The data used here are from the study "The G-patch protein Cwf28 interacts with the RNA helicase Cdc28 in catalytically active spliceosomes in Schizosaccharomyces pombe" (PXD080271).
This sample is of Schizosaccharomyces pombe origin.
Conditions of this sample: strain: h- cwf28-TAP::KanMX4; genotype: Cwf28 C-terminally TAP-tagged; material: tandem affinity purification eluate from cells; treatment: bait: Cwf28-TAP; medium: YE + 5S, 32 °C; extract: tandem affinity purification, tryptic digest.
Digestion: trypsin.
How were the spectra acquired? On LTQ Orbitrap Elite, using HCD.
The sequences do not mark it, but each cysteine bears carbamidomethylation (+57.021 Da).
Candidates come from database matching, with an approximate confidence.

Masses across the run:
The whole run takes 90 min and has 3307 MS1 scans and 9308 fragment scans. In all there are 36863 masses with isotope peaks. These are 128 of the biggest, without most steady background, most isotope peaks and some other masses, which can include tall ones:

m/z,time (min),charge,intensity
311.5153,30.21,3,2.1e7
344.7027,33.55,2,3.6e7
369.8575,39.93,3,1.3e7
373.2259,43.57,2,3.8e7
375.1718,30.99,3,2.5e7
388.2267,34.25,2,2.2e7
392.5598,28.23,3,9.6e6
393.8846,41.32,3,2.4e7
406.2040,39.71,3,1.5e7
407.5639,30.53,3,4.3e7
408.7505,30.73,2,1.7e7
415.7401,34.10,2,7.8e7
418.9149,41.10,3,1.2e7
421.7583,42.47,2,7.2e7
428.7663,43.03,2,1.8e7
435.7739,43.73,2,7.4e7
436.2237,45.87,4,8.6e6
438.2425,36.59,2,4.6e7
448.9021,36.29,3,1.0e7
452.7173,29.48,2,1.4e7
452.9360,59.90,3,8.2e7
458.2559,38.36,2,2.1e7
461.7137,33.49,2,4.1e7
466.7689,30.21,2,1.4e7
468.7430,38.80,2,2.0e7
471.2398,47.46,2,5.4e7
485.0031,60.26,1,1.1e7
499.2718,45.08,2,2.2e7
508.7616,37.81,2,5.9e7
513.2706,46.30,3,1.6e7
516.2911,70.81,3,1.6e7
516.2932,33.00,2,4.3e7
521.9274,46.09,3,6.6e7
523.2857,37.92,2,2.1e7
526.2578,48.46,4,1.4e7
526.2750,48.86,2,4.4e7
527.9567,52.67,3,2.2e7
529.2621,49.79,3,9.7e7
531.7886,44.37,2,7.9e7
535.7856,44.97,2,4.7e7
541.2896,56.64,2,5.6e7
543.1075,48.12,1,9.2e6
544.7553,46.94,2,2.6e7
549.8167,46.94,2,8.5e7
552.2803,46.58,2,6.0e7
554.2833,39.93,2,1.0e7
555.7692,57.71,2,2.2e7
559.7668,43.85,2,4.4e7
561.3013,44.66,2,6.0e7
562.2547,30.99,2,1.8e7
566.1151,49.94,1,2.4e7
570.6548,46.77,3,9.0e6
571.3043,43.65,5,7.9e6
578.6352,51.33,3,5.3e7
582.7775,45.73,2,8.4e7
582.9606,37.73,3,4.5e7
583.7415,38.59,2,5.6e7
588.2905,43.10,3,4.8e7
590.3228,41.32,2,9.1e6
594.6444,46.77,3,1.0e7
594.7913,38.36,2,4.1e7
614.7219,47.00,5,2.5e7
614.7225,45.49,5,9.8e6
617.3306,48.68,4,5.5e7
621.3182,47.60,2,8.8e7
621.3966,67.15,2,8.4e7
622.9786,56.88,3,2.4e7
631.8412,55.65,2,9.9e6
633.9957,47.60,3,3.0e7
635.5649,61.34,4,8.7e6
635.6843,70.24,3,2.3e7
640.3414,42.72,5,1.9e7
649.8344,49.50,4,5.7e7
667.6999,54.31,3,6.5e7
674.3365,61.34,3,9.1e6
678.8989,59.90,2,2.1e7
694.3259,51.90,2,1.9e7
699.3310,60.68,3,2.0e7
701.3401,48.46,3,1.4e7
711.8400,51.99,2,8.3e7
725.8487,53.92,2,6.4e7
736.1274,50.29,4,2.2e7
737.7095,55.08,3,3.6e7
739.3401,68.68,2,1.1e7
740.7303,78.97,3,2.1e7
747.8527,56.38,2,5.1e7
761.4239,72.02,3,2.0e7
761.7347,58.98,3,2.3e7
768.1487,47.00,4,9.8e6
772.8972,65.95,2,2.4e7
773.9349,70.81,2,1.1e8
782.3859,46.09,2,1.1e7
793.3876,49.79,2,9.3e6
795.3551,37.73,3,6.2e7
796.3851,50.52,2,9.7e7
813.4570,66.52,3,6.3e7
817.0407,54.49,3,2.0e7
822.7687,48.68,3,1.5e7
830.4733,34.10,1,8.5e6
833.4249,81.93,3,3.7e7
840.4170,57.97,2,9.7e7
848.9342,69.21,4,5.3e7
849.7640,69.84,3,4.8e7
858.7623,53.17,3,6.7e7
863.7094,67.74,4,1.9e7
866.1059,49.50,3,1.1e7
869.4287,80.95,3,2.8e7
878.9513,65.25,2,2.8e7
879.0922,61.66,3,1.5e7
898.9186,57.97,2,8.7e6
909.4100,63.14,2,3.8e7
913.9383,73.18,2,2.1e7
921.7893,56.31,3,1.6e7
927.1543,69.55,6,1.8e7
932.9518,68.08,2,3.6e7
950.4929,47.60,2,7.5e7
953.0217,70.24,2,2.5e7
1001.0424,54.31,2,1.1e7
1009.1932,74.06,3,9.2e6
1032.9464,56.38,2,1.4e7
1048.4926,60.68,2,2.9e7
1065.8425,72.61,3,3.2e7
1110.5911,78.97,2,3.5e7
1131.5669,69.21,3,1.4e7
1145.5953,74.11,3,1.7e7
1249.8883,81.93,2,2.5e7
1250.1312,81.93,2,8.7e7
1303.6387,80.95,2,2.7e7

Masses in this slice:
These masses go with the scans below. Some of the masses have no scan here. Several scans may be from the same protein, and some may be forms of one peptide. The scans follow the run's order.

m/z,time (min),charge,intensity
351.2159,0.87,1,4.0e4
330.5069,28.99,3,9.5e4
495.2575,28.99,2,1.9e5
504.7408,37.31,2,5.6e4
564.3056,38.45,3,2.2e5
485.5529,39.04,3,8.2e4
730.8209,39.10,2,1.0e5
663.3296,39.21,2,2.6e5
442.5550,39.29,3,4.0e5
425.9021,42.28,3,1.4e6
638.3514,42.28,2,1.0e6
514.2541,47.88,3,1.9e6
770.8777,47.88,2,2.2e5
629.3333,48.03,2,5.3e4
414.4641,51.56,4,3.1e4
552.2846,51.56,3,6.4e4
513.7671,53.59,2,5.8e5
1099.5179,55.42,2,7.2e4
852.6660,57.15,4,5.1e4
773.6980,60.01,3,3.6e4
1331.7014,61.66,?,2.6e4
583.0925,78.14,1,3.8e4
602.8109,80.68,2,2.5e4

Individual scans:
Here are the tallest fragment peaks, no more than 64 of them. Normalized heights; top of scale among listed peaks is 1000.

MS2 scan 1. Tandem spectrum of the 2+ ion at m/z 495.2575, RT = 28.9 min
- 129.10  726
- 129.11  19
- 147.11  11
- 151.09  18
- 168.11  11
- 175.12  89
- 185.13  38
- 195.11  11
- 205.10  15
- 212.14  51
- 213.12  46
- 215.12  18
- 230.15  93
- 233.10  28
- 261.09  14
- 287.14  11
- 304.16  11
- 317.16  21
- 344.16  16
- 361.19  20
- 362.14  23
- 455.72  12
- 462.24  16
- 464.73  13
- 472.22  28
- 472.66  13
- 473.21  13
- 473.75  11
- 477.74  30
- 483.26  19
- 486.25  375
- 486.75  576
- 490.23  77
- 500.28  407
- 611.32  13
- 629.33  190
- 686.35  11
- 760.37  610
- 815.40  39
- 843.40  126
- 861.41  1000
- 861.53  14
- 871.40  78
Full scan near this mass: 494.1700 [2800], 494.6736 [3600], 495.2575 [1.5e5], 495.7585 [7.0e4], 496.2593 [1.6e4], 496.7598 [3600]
Candidate: KTMEPVER (99%)
Interpreted peaks: y7 at 861.41, y6 at 760.37, parent-NH3 2+ at 486.75, y4 at 500.28, parent-H2O 2+ at 486.25, y5 at 629.33, y7-H2O at 843.40, b2 at 230.15, y1 at 175.12, b4 at 490.23, b2-H2O at 212.14, b2-NH3 at 213.12, b7 at 815.40, b4-H2O at 472.22, int TM at 233.10, int TME at 362.14, b3 at 361.19, y4-NH3 at 483.26, b3-NH3 at 344.16, a4 at 462.24, int TM-CO at 205.10, int ME at 261.09, y5-H2O at 611.32, b4-NH3 at 473.21, y2-NH3 at 287.14, b6 at 686.35, y2 at 304.16

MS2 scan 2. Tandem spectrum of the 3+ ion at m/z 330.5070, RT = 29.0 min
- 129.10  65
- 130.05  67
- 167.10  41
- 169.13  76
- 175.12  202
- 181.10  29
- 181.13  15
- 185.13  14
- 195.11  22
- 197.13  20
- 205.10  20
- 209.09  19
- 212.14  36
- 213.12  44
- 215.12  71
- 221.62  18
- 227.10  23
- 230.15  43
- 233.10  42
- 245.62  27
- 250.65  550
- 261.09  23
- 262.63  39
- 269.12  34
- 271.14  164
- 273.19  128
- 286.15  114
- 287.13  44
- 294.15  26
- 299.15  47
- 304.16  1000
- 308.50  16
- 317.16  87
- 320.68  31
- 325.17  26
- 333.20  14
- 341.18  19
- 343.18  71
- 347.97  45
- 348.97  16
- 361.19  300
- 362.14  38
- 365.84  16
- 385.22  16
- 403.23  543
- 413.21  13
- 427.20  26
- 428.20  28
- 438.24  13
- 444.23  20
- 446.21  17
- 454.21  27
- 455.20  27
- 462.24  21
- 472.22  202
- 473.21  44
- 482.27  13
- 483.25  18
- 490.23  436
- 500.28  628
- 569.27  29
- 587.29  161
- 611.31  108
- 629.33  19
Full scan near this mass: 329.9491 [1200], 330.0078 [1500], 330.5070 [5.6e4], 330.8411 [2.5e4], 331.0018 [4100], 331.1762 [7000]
The same neutral mass as scan 1, at another charge and at about the same time. The peaks in common include scan 1's b2, b3, b4, y1, y2, y4 and y5.
Candidate: KTMEPVER (99%)
Interpreted peaks: y2 at 304.16, y4 at 500.28, y4 2+ at 250.65, y3 at 403.23, b4 at 490.23, b3 at 361.19, b4-H2O at 472.22, y1 at 175.12, b5 at 587.29, y2-H2O at 286.15, y5-H2O at 611.31, int PV-CO at 169.13, b3-H2O at 343.18, b2-NH3 at 213.12, y2-NH3 at 287.13, b2 at 230.15, int TM at 233.10, int TME at 362.14, b2-H2O at 212.14, b5-H2O at 569.27, b3 2+ at 181.10, b4 2+ at 245.62, b5 2+ at 294.15, int EP at 227.10, int ME at 261.09, a4 at 462.24, int TM-CO at 205.10, int PV at 197.13, y5 at 629.33, int EP-H2O at 209.09, y4-NH3 at 483.25, y3-H2O at 385.22, a3 at 333.20, y4-H2O at 482.27

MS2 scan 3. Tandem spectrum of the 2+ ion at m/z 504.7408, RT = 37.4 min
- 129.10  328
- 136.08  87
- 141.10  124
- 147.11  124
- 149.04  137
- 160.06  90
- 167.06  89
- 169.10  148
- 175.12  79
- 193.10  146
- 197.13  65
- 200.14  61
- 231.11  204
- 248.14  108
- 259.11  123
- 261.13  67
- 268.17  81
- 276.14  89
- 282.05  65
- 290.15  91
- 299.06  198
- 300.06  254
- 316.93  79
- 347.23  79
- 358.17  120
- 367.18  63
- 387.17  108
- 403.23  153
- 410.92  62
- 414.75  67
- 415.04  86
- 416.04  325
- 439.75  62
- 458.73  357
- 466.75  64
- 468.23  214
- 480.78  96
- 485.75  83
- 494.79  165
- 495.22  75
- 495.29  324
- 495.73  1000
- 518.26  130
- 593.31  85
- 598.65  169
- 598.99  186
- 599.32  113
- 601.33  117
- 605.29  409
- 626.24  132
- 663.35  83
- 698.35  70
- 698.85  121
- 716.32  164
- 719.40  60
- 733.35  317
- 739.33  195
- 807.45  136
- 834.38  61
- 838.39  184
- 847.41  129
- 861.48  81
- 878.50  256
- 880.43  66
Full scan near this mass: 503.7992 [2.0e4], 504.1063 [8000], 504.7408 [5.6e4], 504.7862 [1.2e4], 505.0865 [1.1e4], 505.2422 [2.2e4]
Candidate: QFQSDIDR (99%)
Interpreted peaks: parent-H2O 2+ at 495.73, y5 at 605.29, y6 at 733.35, y6-NH3 at 716.32, y3 at 403.23, y4 at 518.26, b2-NH3 at 259.11, y6-H2O 2+ at 358.17, a2 at 248.14, b3-NH3 at 387.17, y2 at 290.15, b2 at 276.14, y1 at 175.12, y7 at 880.43, y6 2+ at 367.18, b7 at 834.38

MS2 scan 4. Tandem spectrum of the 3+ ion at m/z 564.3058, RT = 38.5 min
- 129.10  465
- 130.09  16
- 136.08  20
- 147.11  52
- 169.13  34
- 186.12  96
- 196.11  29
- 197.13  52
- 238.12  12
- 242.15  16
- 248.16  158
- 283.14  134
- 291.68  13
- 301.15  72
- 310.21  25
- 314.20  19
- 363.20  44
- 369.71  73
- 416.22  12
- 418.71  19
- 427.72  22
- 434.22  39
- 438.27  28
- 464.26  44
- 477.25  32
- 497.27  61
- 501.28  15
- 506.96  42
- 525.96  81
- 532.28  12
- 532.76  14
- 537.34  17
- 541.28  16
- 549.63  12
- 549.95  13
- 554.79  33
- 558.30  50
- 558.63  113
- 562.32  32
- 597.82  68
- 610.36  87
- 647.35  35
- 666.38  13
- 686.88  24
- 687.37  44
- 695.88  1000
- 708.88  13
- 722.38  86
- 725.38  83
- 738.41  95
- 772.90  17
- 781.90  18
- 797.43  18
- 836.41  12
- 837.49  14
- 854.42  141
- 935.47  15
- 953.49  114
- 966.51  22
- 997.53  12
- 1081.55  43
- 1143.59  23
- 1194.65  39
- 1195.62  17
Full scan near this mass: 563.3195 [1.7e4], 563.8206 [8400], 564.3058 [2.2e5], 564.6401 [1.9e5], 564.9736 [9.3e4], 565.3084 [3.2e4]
Candidate: DGKPVLQVEYKGETK (99%)
Interpreted peaks: y12 2+ at 695.88, y1-H2O at 129.10, y2 at 248.16, y7 at 854.42, b3-H2O at 283.14, y8 at 953.49, parent-NH3 3+ at 558.63, int GK at 186.12, b7 at 738.41, b6 at 610.36, b13 2+ at 722.38, y6 at 725.38, y14 3+ at 525.96, b7 2+ at 369.71, b3 at 301.15, y10 2+ at 597.82, b5 at 497.27, int PV at 197.13, y1 at 147.11, parent-H2O 3+ at 558.30, y12 3+ at 464.26, y12-NH3 2+ at 687.37, y6 2+ at 363.20, y9 at 1081.55, y13 3+ at 506.96, y4 at 434.22, y10 at 1194.65, y11 2+ at 647.35, int PV-CO at 169.13, y8 2+ at 477.25, y5 at 562.32, int PVLQ at 438.27, int PVL at 310.21, y12-H2O 2+ at 686.88, b9 at 966.51, y7 2+ at 427.72, Imm-Y at 136.08, y7-H2O 2+ at 418.71, int PVLQV at 537.34, b14 2+ at 772.90, int LQ at 242.15, y1-NH3 at 130.09, y9 2+ at 541.28, b8 at 837.49, y9-NH3 2+ at 532.76, int PVLQVE at 666.38, y9-H2O 2+ at 532.28, y4-H2O at 416.22, y7-H2O at 836.41

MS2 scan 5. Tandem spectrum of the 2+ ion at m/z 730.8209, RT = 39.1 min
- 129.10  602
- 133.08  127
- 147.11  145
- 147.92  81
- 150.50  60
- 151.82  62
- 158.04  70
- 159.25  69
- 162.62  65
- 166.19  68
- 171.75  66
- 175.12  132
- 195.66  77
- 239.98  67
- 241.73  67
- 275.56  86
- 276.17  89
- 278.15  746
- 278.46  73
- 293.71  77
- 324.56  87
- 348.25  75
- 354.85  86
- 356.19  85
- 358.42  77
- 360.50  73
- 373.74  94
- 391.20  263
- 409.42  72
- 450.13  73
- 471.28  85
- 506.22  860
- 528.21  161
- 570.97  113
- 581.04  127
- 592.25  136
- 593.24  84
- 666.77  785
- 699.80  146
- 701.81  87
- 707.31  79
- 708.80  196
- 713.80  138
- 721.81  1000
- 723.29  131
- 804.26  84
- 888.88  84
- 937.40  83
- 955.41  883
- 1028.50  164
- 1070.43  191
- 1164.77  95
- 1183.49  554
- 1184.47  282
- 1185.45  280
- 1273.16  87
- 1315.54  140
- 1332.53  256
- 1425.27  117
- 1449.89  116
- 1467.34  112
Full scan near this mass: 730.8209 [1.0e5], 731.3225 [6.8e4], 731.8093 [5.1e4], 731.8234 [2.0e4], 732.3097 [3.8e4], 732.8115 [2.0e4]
Candidate: KFDDPEVQSDMK and a sodium ion in place of a proton (+21.982 Da), position not fixed by the fragments (90%)
Interpreted peaks: parent-H2O 2+ at 721.81, y8 at 955.41, b4 at 506.22, y11 2+ at 666.77, y2 at 278.15, y1-H2O at 129.10, b10 at 1183.49, b3 at 391.20, y11 at 1332.53, y9 at 1070.43, y1 at 147.11, b10 2+ at 592.25, b2 at 276.17, y10 2+ at 593.24, y8-H2O at 937.40

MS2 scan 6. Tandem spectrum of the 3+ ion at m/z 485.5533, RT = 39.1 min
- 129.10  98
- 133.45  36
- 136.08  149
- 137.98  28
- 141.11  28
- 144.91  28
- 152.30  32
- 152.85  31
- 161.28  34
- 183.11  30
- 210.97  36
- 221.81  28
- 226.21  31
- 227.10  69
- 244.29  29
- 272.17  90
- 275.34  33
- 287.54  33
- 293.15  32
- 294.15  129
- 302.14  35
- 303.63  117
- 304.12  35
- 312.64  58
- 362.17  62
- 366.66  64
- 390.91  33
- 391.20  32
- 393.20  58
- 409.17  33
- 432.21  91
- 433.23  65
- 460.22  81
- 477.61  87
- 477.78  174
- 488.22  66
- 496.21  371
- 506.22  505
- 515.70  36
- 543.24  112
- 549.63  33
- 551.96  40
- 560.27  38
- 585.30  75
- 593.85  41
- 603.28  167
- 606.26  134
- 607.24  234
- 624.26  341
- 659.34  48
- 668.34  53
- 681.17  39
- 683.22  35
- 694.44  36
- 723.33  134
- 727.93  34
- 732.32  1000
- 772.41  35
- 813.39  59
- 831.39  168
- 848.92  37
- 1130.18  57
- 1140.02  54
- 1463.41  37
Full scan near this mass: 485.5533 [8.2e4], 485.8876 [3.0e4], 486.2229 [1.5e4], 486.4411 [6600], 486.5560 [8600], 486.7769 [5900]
Candidate: KFDDPEVQSDM(ox)K (99%)
Interpreted peaks: b6 at 732.32, b4 at 506.22, y4 at 496.21, y5 at 624.26, y5-NH3 at 607.24, b7 at 831.39, b5 at 603.28, y6 at 723.33, y5-H2O at 606.26, y2 at 294.15, y5-H2O 2+ at 303.63, y1-H2O at 129.10, int PE at 227.10, b4-H2O at 488.22, b6 2+ at 366.66, y6 2+ at 362.17, b7-H2O at 813.39, y5 2+ at 312.64, y6-CH4SO at 659.34, y5-CH4SO at 560.27, y5-NH3 2+ at 304.12, b5 2+ at 302.14, y3 at 409.17, b3 at 391.20

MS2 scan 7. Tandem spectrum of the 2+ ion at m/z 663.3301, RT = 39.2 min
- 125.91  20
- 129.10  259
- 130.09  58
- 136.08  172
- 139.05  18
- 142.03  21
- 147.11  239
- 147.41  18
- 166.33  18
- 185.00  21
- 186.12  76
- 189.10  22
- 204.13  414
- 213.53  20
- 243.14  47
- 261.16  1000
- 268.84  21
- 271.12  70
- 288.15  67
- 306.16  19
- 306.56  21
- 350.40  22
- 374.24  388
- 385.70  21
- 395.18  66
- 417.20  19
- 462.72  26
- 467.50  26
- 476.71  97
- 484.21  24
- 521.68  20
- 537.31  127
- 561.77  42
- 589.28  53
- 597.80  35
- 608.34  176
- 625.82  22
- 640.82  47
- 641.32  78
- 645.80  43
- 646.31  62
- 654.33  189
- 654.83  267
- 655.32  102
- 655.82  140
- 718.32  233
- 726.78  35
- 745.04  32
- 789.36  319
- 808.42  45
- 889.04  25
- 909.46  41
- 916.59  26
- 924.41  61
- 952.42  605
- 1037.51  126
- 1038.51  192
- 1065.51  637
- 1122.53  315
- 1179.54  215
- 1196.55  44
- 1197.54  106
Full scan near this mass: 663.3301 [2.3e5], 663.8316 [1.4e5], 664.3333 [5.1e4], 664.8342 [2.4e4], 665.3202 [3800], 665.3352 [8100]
Candidate: MRETAEAYLGGK (99%)
Interpreted peaks: y3 at 261.16, b9 at 1065.51, b8 at 952.42, y2 at 204.13, y4 at 374.24, b7 at 789.36, b10 at 1122.53, parent-NH3 2+ at 654.83, y1-H2O at 129.10, y1 at 147.11, b6 at 718.32, b11 at 1179.54, y10 at 1038.51, parent-H2O 2+ at 654.33, y6 at 608.34, Imm-Y at 136.08, y5 at 537.31, a9 at 1037.51, b8 2+ at 476.71, y2-H2O at 186.12, b2-NH3 at 271.12, b2 at 288.15, b7 2+ at 395.18, y1-NH3 at 130.09, b5 at 589.28, y3-H2O at 243.14, y8 at 808.42, b10 2+ at 561.77, y9 at 909.46, y11 2+ at 597.80, b3 at 417.20

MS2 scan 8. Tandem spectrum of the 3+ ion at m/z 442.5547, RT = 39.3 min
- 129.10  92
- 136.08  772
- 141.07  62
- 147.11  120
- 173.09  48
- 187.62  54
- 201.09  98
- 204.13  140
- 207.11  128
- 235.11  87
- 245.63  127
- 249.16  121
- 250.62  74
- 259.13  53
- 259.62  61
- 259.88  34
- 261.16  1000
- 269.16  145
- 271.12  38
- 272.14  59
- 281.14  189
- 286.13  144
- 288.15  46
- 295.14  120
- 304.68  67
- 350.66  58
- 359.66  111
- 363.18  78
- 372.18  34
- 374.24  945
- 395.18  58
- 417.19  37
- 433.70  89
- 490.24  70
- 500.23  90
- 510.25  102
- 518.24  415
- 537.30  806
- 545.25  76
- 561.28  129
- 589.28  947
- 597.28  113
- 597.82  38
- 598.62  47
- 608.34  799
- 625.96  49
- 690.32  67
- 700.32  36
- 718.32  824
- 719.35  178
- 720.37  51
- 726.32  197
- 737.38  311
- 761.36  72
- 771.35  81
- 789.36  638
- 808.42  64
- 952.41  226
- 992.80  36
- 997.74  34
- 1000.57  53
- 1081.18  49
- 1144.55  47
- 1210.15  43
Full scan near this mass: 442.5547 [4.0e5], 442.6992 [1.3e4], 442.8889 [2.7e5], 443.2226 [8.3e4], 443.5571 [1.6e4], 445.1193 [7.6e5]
The same neutral mass as scan 7, in a different charge state and at about the same time. Shared peaks include scan 7's b8, y1, y2, y3, y4, y5, y6 and y8.
Candidate: MRETAEAYLGGK (99%)
Interpreted peaks: y3 at 261.16, b5 at 589.28, y4 at 374.24, b6 at 718.32, y5 at 537.30, y6 at 608.34, Imm-Y at 136.08, b7 at 789.36, b4 at 518.24, y7 at 737.38, b8 at 952.41, y5 2+ at 269.16, b5-H2O 2+ at 286.13, y2 at 204.13, a5 at 561.28, int AY-CO at 207.11, b5 2+ at 295.14, y1 at 147.11, b6 2+ at 359.66, int AE at 201.09, y1-H2O at 129.10, b4-H2O at 500.23, int AY at 235.11, b7-H2O at 771.35, b4-H2O 2+ at 250.62, a7 at 761.36, a4 at 490.24, a6 at 690.32, y6 2+ at 304.68, y8 at 808.42, b4 2+ at 259.62, b6-H2O 2+ at 350.66, b7 2+ at 395.18, y4 2+ at 187.62, int TA at 173.09, b2 at 288.15, y11 2+ at 597.82, b2-NH3 at 271.12, b3 at 417.19, b6-H2O at 700.32

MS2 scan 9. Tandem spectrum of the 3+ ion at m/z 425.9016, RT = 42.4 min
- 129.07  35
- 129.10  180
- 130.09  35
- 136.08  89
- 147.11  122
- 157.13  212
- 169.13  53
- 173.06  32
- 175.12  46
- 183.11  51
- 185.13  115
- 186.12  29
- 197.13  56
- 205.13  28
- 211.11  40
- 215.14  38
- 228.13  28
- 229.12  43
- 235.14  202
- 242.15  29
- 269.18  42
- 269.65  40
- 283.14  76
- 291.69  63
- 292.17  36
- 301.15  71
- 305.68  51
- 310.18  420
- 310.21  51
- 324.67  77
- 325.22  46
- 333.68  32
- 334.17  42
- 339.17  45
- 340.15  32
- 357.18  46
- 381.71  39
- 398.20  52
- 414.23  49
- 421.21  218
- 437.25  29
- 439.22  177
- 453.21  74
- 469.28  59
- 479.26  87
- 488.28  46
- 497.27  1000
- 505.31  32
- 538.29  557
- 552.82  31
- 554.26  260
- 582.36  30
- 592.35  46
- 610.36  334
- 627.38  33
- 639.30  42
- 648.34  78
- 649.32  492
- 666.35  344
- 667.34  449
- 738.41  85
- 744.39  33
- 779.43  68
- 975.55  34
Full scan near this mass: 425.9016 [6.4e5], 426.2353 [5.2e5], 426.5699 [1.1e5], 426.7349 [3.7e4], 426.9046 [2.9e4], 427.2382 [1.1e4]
Relative to scan 4, the neutral mass is about 415.21 Da lighter. The peaks in common include scan 4's b3, b5, b6, b7 and y1. Shifted by that mass, divided by the ion's charge: that scan's y6 to 310.18 (y2 here), y7 to 439.22 (y3 here), y8 to 538.29 (y4 here), y8 2+ to 269.65 (y4 2+ here), y9 to 666.35 (y5 here).
Candidate: DGKPVLQVEYK (99%)
Interpreted peaks: b5 at 497.27, y4 at 538.29, y5-NH3 at 649.32, y2 at 310.18, y5 at 666.35, b6 at 610.36, y3-H2O at 421.21, y1-H2O at 129.10, y3 at 439.22, y1 at 147.11, Imm-Y at 136.08, b5-H2O at 479.26, b7 at 738.41, y5-H2O at 648.34, y5-H2O 2+ at 324.67, b3-H2O at 283.14, b3 at 301.15, y6 at 779.43, a5 at 469.28, int PV at 197.13, int PV-CO at 169.13, b4 at 398.20, int PVL at 310.21, b6 2+ at 305.68, b6-H2O at 592.35, y8 2+ at 488.28, int QVE at 357.18, int KPV at 325.22, int QVE-H2O at 339.17, int VE at 229.12, y4 2+ at 269.65, y3-H2O 2+ at 211.11, y6-NH3 2+ at 381.71, y2-H2O at 292.17, y1-NH3 at 130.09, y8 at 975.55, b2 at 173.06, y5 2+ at 333.68, a6 at 582.36, int LQ at 242.15, int GK at 186.12, int QV at 228.13

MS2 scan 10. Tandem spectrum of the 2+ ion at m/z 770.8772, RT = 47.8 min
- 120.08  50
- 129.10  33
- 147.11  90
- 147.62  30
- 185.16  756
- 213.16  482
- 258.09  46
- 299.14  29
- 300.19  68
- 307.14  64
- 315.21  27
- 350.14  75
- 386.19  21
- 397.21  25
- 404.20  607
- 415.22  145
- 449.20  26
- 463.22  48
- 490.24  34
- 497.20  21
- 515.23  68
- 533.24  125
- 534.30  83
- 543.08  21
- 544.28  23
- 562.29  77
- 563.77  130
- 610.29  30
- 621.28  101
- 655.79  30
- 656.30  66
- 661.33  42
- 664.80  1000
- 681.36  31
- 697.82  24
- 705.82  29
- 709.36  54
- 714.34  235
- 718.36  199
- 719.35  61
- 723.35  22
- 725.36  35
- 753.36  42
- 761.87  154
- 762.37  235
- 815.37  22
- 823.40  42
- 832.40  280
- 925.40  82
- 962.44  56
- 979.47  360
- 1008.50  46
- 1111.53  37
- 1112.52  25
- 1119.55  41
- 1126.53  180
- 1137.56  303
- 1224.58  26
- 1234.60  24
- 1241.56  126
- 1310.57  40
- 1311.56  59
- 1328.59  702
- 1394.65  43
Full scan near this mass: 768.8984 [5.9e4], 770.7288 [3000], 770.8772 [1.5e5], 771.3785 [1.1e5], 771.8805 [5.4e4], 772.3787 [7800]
Candidate: LVSDFFNGKEPCK (99%)
Interpreted peaks: y11 2+ at 664.80, a2 at 185.16, y11 at 1328.59, y3 at 404.20, b2 at 213.16, y8 at 979.47, b10 at 1137.56, y7 at 832.40, y12 2+ at 714.34, parent-H2O 2+ isotope at 762.37, y6 at 718.36, y9 at 1126.53, parent-H2O 2+ at 761.87, b4 at 415.22, y9 2+ at 563.77, y10 at 1241.56, y4 at 533.24, y10 2+ at 621.28, y1 at 147.11, b5 at 562.29, int SDF at 350.14, b3 at 300.19, y4-H2O at 515.23, y2 at 307.14, y11-NH3 at 1311.56, y8-NH3 at 962.44, b6 at 709.36, Imm-F at 120.08, int PC at 258.09, b12 at 1394.65, y5 at 661.33, b7 at 823.40, b10-H2O at 1119.55, y8 2+ at 490.24, y1-H2O at 129.10, a6 at 681.36, y11-H2O 2+ at 655.79, y12-NH3 2+ at 705.82, int VSDF at 449.20, b4-H2O at 397.21, b11 at 1234.60, b12 2+ at 697.82, b5-H2O at 544.28, y7-NH3 at 815.37, int SDFF at 497.20, y3-H2O at 386.19

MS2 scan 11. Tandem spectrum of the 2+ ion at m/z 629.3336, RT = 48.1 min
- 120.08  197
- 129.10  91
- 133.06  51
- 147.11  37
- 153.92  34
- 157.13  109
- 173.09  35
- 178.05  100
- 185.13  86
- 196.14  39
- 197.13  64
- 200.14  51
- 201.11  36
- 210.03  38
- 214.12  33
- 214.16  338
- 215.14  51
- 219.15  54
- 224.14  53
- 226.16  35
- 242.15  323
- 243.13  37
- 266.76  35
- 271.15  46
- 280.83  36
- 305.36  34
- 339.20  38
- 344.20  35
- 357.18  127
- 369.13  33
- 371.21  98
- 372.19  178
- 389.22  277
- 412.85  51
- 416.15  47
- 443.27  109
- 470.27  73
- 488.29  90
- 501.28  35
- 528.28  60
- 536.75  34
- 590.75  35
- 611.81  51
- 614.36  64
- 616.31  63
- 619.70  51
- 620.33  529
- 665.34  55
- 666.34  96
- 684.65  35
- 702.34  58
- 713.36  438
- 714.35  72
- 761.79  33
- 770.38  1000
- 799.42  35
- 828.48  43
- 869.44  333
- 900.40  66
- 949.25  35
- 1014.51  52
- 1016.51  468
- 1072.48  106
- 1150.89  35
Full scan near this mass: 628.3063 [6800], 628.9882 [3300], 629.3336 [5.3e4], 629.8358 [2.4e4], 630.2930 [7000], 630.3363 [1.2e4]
Candidate: QLFVGPPENTR (99%)
Interpreted peaks: y7 at 770.38, parent-H2O 2+ at 620.33, y9 at 1016.51, y6 at 713.36, a2 at 214.16, y8 at 869.44, b2 at 242.15, b3 at 389.22, Imm-F at 120.08, b3-NH3 at 372.19, y6 2+ at 357.18, b3-H2O at 371.21, b4 at 488.29, b4-H2O at 470.27, y5 at 616.31, b5-NH3 at 528.28, b2-H2O at 224.14

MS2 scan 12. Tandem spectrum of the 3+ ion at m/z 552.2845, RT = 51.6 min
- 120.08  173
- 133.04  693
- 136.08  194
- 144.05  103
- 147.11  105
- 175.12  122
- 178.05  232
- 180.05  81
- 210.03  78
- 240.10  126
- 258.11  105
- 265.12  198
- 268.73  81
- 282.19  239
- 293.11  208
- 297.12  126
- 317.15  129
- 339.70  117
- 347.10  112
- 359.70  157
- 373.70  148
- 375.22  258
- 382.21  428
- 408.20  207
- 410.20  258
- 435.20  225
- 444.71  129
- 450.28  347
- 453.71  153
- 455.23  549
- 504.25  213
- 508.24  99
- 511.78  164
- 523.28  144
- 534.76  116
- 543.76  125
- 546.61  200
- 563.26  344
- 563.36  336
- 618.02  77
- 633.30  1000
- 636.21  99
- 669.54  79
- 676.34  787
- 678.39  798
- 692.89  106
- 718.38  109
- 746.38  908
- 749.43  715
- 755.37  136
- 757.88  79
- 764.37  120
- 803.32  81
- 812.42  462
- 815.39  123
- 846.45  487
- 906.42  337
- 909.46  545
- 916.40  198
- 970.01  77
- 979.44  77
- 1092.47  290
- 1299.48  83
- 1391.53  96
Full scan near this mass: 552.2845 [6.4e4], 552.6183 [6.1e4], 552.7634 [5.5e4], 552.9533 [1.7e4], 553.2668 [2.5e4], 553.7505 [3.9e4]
Candidate: ARFEELCADLFRK (99%)
Interpreted peaks: b5 at 633.30, b6 at 746.38, y5 at 678.39, y6 at 749.43, Imm-C(cam) at 133.04, y7 2+ at 455.23, y7 at 909.46, y3 at 450.28, b7 at 906.42, y4 at 563.36, b9 at 1092.47, b3 at 375.22, y4 2+ at 282.19, b4 at 504.25, parent-NH3 3+ at 546.61, Imm-F at 120.08, y8 2+ at 511.78, b7 2+ at 453.71, b6 2+ at 373.70, b7-H2O 2+ at 444.71, b5 2+ at 317.15, y5 2+ at 339.70, int CAD at 347.10, y1 at 147.11

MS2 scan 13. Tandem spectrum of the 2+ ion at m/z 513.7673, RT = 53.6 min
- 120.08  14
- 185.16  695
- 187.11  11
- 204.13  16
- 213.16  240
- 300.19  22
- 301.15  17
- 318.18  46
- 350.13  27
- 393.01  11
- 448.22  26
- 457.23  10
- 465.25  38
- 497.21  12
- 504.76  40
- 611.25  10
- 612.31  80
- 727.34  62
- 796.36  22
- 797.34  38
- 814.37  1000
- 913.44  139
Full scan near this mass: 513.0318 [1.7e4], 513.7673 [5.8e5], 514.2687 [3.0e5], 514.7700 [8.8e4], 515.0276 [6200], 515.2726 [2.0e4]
Against scan 10, this peptide measures about 514.22 Da lighter. The peaks in common include scan 10's b2 and b3. Moved by the same mass: scan 10's y6 to 204.13 (y2 here), y7 to 318.18 (y3 here), y8 to 465.25 (y4 here), y9 to 612.31 (y5 here), y10 to 727.34 (y6 here).
Candidate: LVSDFFNGK (99%)
Interpreted peaks: y7 at 814.37, a2 at 185.16, b2 at 213.16, y8 at 913.44, y5 at 612.31, y6 at 727.34, y3 at 318.18, parent-H2O 2+ at 504.76, y4 at 465.25, y7-NH3 at 797.34, int SDF at 350.13, y4-NH3 at 448.22, y7-H2O at 796.36, b3 at 300.19, y3-NH3 at 301.15, y2 at 204.13, Imm-F at 120.08, int SDFF at 497.21, y2-NH3 at 187.11, y8 2+ at 457.23

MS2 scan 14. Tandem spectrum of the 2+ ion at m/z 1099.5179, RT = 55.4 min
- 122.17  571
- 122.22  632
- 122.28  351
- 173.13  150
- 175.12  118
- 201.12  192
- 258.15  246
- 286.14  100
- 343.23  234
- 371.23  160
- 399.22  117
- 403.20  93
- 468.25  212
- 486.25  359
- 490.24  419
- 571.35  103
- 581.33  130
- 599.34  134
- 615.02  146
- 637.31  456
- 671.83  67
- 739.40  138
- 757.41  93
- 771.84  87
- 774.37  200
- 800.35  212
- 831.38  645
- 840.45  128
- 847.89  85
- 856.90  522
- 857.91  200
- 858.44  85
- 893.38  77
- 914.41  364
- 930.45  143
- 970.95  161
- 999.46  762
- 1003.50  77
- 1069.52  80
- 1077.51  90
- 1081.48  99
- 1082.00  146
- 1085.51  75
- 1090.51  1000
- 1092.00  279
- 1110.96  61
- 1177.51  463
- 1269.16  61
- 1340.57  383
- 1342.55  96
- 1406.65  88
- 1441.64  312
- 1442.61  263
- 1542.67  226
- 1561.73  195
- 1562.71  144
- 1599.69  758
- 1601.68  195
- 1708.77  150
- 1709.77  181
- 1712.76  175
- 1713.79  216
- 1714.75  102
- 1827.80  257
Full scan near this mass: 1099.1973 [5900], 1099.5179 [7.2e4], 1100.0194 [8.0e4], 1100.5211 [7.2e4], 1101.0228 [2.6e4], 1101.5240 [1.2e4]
Candidate: SIGIDLGTTYSCVGHFSNNR (99%)
Interpreted peaks: y18 2+ at 999.46, y14 at 1599.69, y7 at 831.38, y15 2+ at 856.90, y10 at 1177.51, y5 at 637.31, y4 at 490.24, y11 at 1340.57, y16 2+ at 914.41, b5 at 486.25, y12 at 1441.64, y16 at 1827.80, b3 at 258.15, a4 at 343.23, y13 at 1542.67, y14 2+ at 800.35, b5-H2O at 468.25, y6 at 774.37, b15 at 1561.73, b2 at 201.12, y15 at 1712.76, y17 2+ at 970.95, b4 at 371.23, a2 at 173.13, y8 at 930.45, b8-H2O at 739.40, b6 at 599.34, b6-H2O at 581.33, b9-H2O at 840.45, y1 at 175.12, int IGID at 399.22, a6 at 571.35, b8 at 757.41, y3 at 403.20, b14-H2O at 1406.65, y13 2+ at 771.84, y15-H2O 2+ at 847.89, b9 at 858.44, b10-H2O at 1003.50

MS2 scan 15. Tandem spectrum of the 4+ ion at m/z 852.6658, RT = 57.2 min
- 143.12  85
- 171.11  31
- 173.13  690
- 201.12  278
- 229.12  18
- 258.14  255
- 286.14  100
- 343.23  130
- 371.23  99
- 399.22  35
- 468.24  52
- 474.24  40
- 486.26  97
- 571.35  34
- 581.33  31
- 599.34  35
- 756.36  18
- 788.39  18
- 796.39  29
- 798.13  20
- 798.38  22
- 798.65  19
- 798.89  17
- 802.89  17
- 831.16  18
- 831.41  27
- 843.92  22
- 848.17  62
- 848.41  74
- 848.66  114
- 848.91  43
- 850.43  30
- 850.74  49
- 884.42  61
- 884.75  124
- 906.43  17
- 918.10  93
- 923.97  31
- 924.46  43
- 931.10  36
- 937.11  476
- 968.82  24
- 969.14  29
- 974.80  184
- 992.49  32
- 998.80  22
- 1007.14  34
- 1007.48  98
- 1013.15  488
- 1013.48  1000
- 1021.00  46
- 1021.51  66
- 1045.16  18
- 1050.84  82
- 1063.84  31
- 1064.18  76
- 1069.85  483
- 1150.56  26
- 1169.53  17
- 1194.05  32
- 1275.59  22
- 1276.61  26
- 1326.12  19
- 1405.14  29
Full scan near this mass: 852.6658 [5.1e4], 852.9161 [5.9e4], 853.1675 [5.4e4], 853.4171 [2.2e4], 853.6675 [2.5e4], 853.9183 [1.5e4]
Against scan 14, the neutral mass is about 1209.61 Da heavier. Shared peaks include scan 14's b2, b3, b4, b5 and b6. Shifted by that mass, divided by the ion's charge: that scan's y14 2+ to 1405.14 (y25 2+ here).
Candidate: SIGIDLGTTYSCVGHFSNNRVEIIANDQGNR (99%)
Interpreted peaks: y27 3+ isotope at 1013.48, a2 at 173.13, y27 3+ at 1013.15, y29 3+ at 1069.85, y25 3+ at 937.11, b2 at 201.12, b3 at 258.14, y26 3+ at 974.80, a4 at 343.23, y23 3+ isotope at 884.75, parent-NH3 4+ isotope at 848.66, int GID at 286.14, b4 at 371.23, b5 at 486.26, y24 3+ at 918.10, int IG-CO at 143.12, y28 3+ at 1050.84, parent-NH3 4+ at 848.41, b10 at 1021.51, parent-H2O 4+ at 848.17, y23 3+ at 884.42, b5-H2O at 468.24, y22 3+ at 850.74, y18 2+ at 1021.00, y16 2+ isotope at 924.46, parent-NH3 4+ 2nd isotope at 848.91, y4 at 474.24, b6 at 599.34, int IGID at 399.22, a6 at 571.35, y17 2+ at 992.49, y21 2+ at 1194.05, b6-H2O at 581.33, int IG at 171.11, y16 2+ at 923.97, y15 2+ at 850.43, y21 3+ at 796.39, y25 2+ at 1405.14, y20 2+ at 1150.56, y22 2+ at 1275.59, y23 2+ at 1326.12, int ID at 229.12

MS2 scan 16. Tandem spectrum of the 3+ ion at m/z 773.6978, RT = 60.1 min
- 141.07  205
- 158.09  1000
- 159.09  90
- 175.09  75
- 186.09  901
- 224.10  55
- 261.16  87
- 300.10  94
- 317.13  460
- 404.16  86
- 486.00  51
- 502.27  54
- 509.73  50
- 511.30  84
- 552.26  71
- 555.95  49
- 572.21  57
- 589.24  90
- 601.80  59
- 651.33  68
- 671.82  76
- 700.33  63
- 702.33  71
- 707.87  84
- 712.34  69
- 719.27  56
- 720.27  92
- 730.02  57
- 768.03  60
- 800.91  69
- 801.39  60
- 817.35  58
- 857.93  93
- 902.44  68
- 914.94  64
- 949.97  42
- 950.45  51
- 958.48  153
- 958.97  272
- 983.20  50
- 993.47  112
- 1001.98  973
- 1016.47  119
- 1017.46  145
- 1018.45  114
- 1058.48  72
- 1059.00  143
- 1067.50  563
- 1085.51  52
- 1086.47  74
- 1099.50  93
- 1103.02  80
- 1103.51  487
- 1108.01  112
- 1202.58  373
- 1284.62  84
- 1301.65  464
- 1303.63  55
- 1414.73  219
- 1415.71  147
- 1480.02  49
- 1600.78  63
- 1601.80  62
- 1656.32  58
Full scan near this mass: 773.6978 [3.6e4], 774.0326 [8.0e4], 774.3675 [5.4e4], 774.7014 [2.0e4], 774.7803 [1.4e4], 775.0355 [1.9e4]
Candidate: NAMSSNNWIVVSNEFDHLNK (99%)
Interpreted peaks: a2 at 158.09, y17 2+ at 1001.98, b2 at 186.09, y18 2+ at 1067.50, y9 at 1103.51, y11 at 1301.65, b3 at 317.13, y10 at 1202.58, y16 2+ isotope at 958.97, y12 at 1414.73, y16 2+ at 958.48, y18-NH3 2+ at 1059.00, y8 at 1016.47, b9 at 1018.45, y17-NH3 2+ at 993.47, b3-NH3 at 300.10, y14 2+ at 857.93, b10-H2O at 1099.50, Imm-W at 159.09, y2 at 261.16, b4 at 404.16, y11-NH3 at 1284.62, y4 at 511.30, y12 2+ at 707.87, y19 2+ at 1103.02, y9-NH3 at 1086.47, y18-H2O 2+ at 1058.48, y9 2+ at 552.26, y13 2+ at 800.91, y7 at 902.44, y11 2+ at 651.33, y15 2+ at 914.94, parent-NH3 3+ at 768.03, y10 2+ at 601.80, b7 at 719.27, b12 at 1303.63, y9-H2O at 1085.51, y16-NH3 2+ at 949.97

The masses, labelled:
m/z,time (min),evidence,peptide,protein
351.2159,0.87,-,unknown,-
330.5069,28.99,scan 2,KTMEPVER,ssa2
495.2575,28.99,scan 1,KTMEPVER,ssa2
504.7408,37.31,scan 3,QFQSDIDR,nip1
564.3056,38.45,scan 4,DGKPVLQVEYKGETK,ssa2
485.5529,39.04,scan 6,KFDDPEVQSDM(ox)K,ssa2
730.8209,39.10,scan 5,KFDDPEVQSDMK + a sodium ion in place of a proton (+21.982 Da) (site open),ssa2
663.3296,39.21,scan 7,MRETAEAYLGGK,ssa2
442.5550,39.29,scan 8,MRETAEAYLGGK,ssa2
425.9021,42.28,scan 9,DGKPVLQVEYK,ssa2
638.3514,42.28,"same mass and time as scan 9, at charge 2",DGKPVLQVEYK,ssa2
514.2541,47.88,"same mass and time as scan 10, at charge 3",LVSDFFNGKEPCK,ssa2 (or a close relative)
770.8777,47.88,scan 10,LVSDFFNGKEPCK,ssa2 (or a close relative)
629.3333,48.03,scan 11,QLFVGPPENTR,nip1
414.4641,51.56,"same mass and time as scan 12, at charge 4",ARFEELCADLFRK,ssa2
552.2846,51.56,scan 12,ARFEELCADLFRK,ssa2
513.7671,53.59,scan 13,LVSDFFNGK,ssa2 (or a close relative)
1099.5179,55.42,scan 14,SIGIDLGTTYSCVGHFSNNR,ssa2 (or a close relative)
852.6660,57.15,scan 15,SIGIDLGTTYSCVGHFSNNRVEIIANDQGNR,ssa2 (or a close relative)
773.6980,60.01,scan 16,NAMSSNNWIVVSNEFDHLNK,nip1
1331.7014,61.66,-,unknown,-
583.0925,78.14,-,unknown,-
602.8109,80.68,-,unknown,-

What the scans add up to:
- Scans 1, 2, 4, 5, 6, 7, 8, 9, 10, 12, 13, 14 and 15: 10 peptides of Probable heat shock protein ssa2 (ssa2, O59855). These scans cover residues 4-34, 75-86, 96-110, 125-136, 298-317 and 347-359 of its 647 residues. 4 of the peptides could also come from a close relative.
- Scans 3, 11 and 16: 3 peptides of Eukaryotic translation initiation factor 3 subunit C (nip1, O14164). These scans cover residues 192-211, 269-276 and 735-745 of its 918 residues.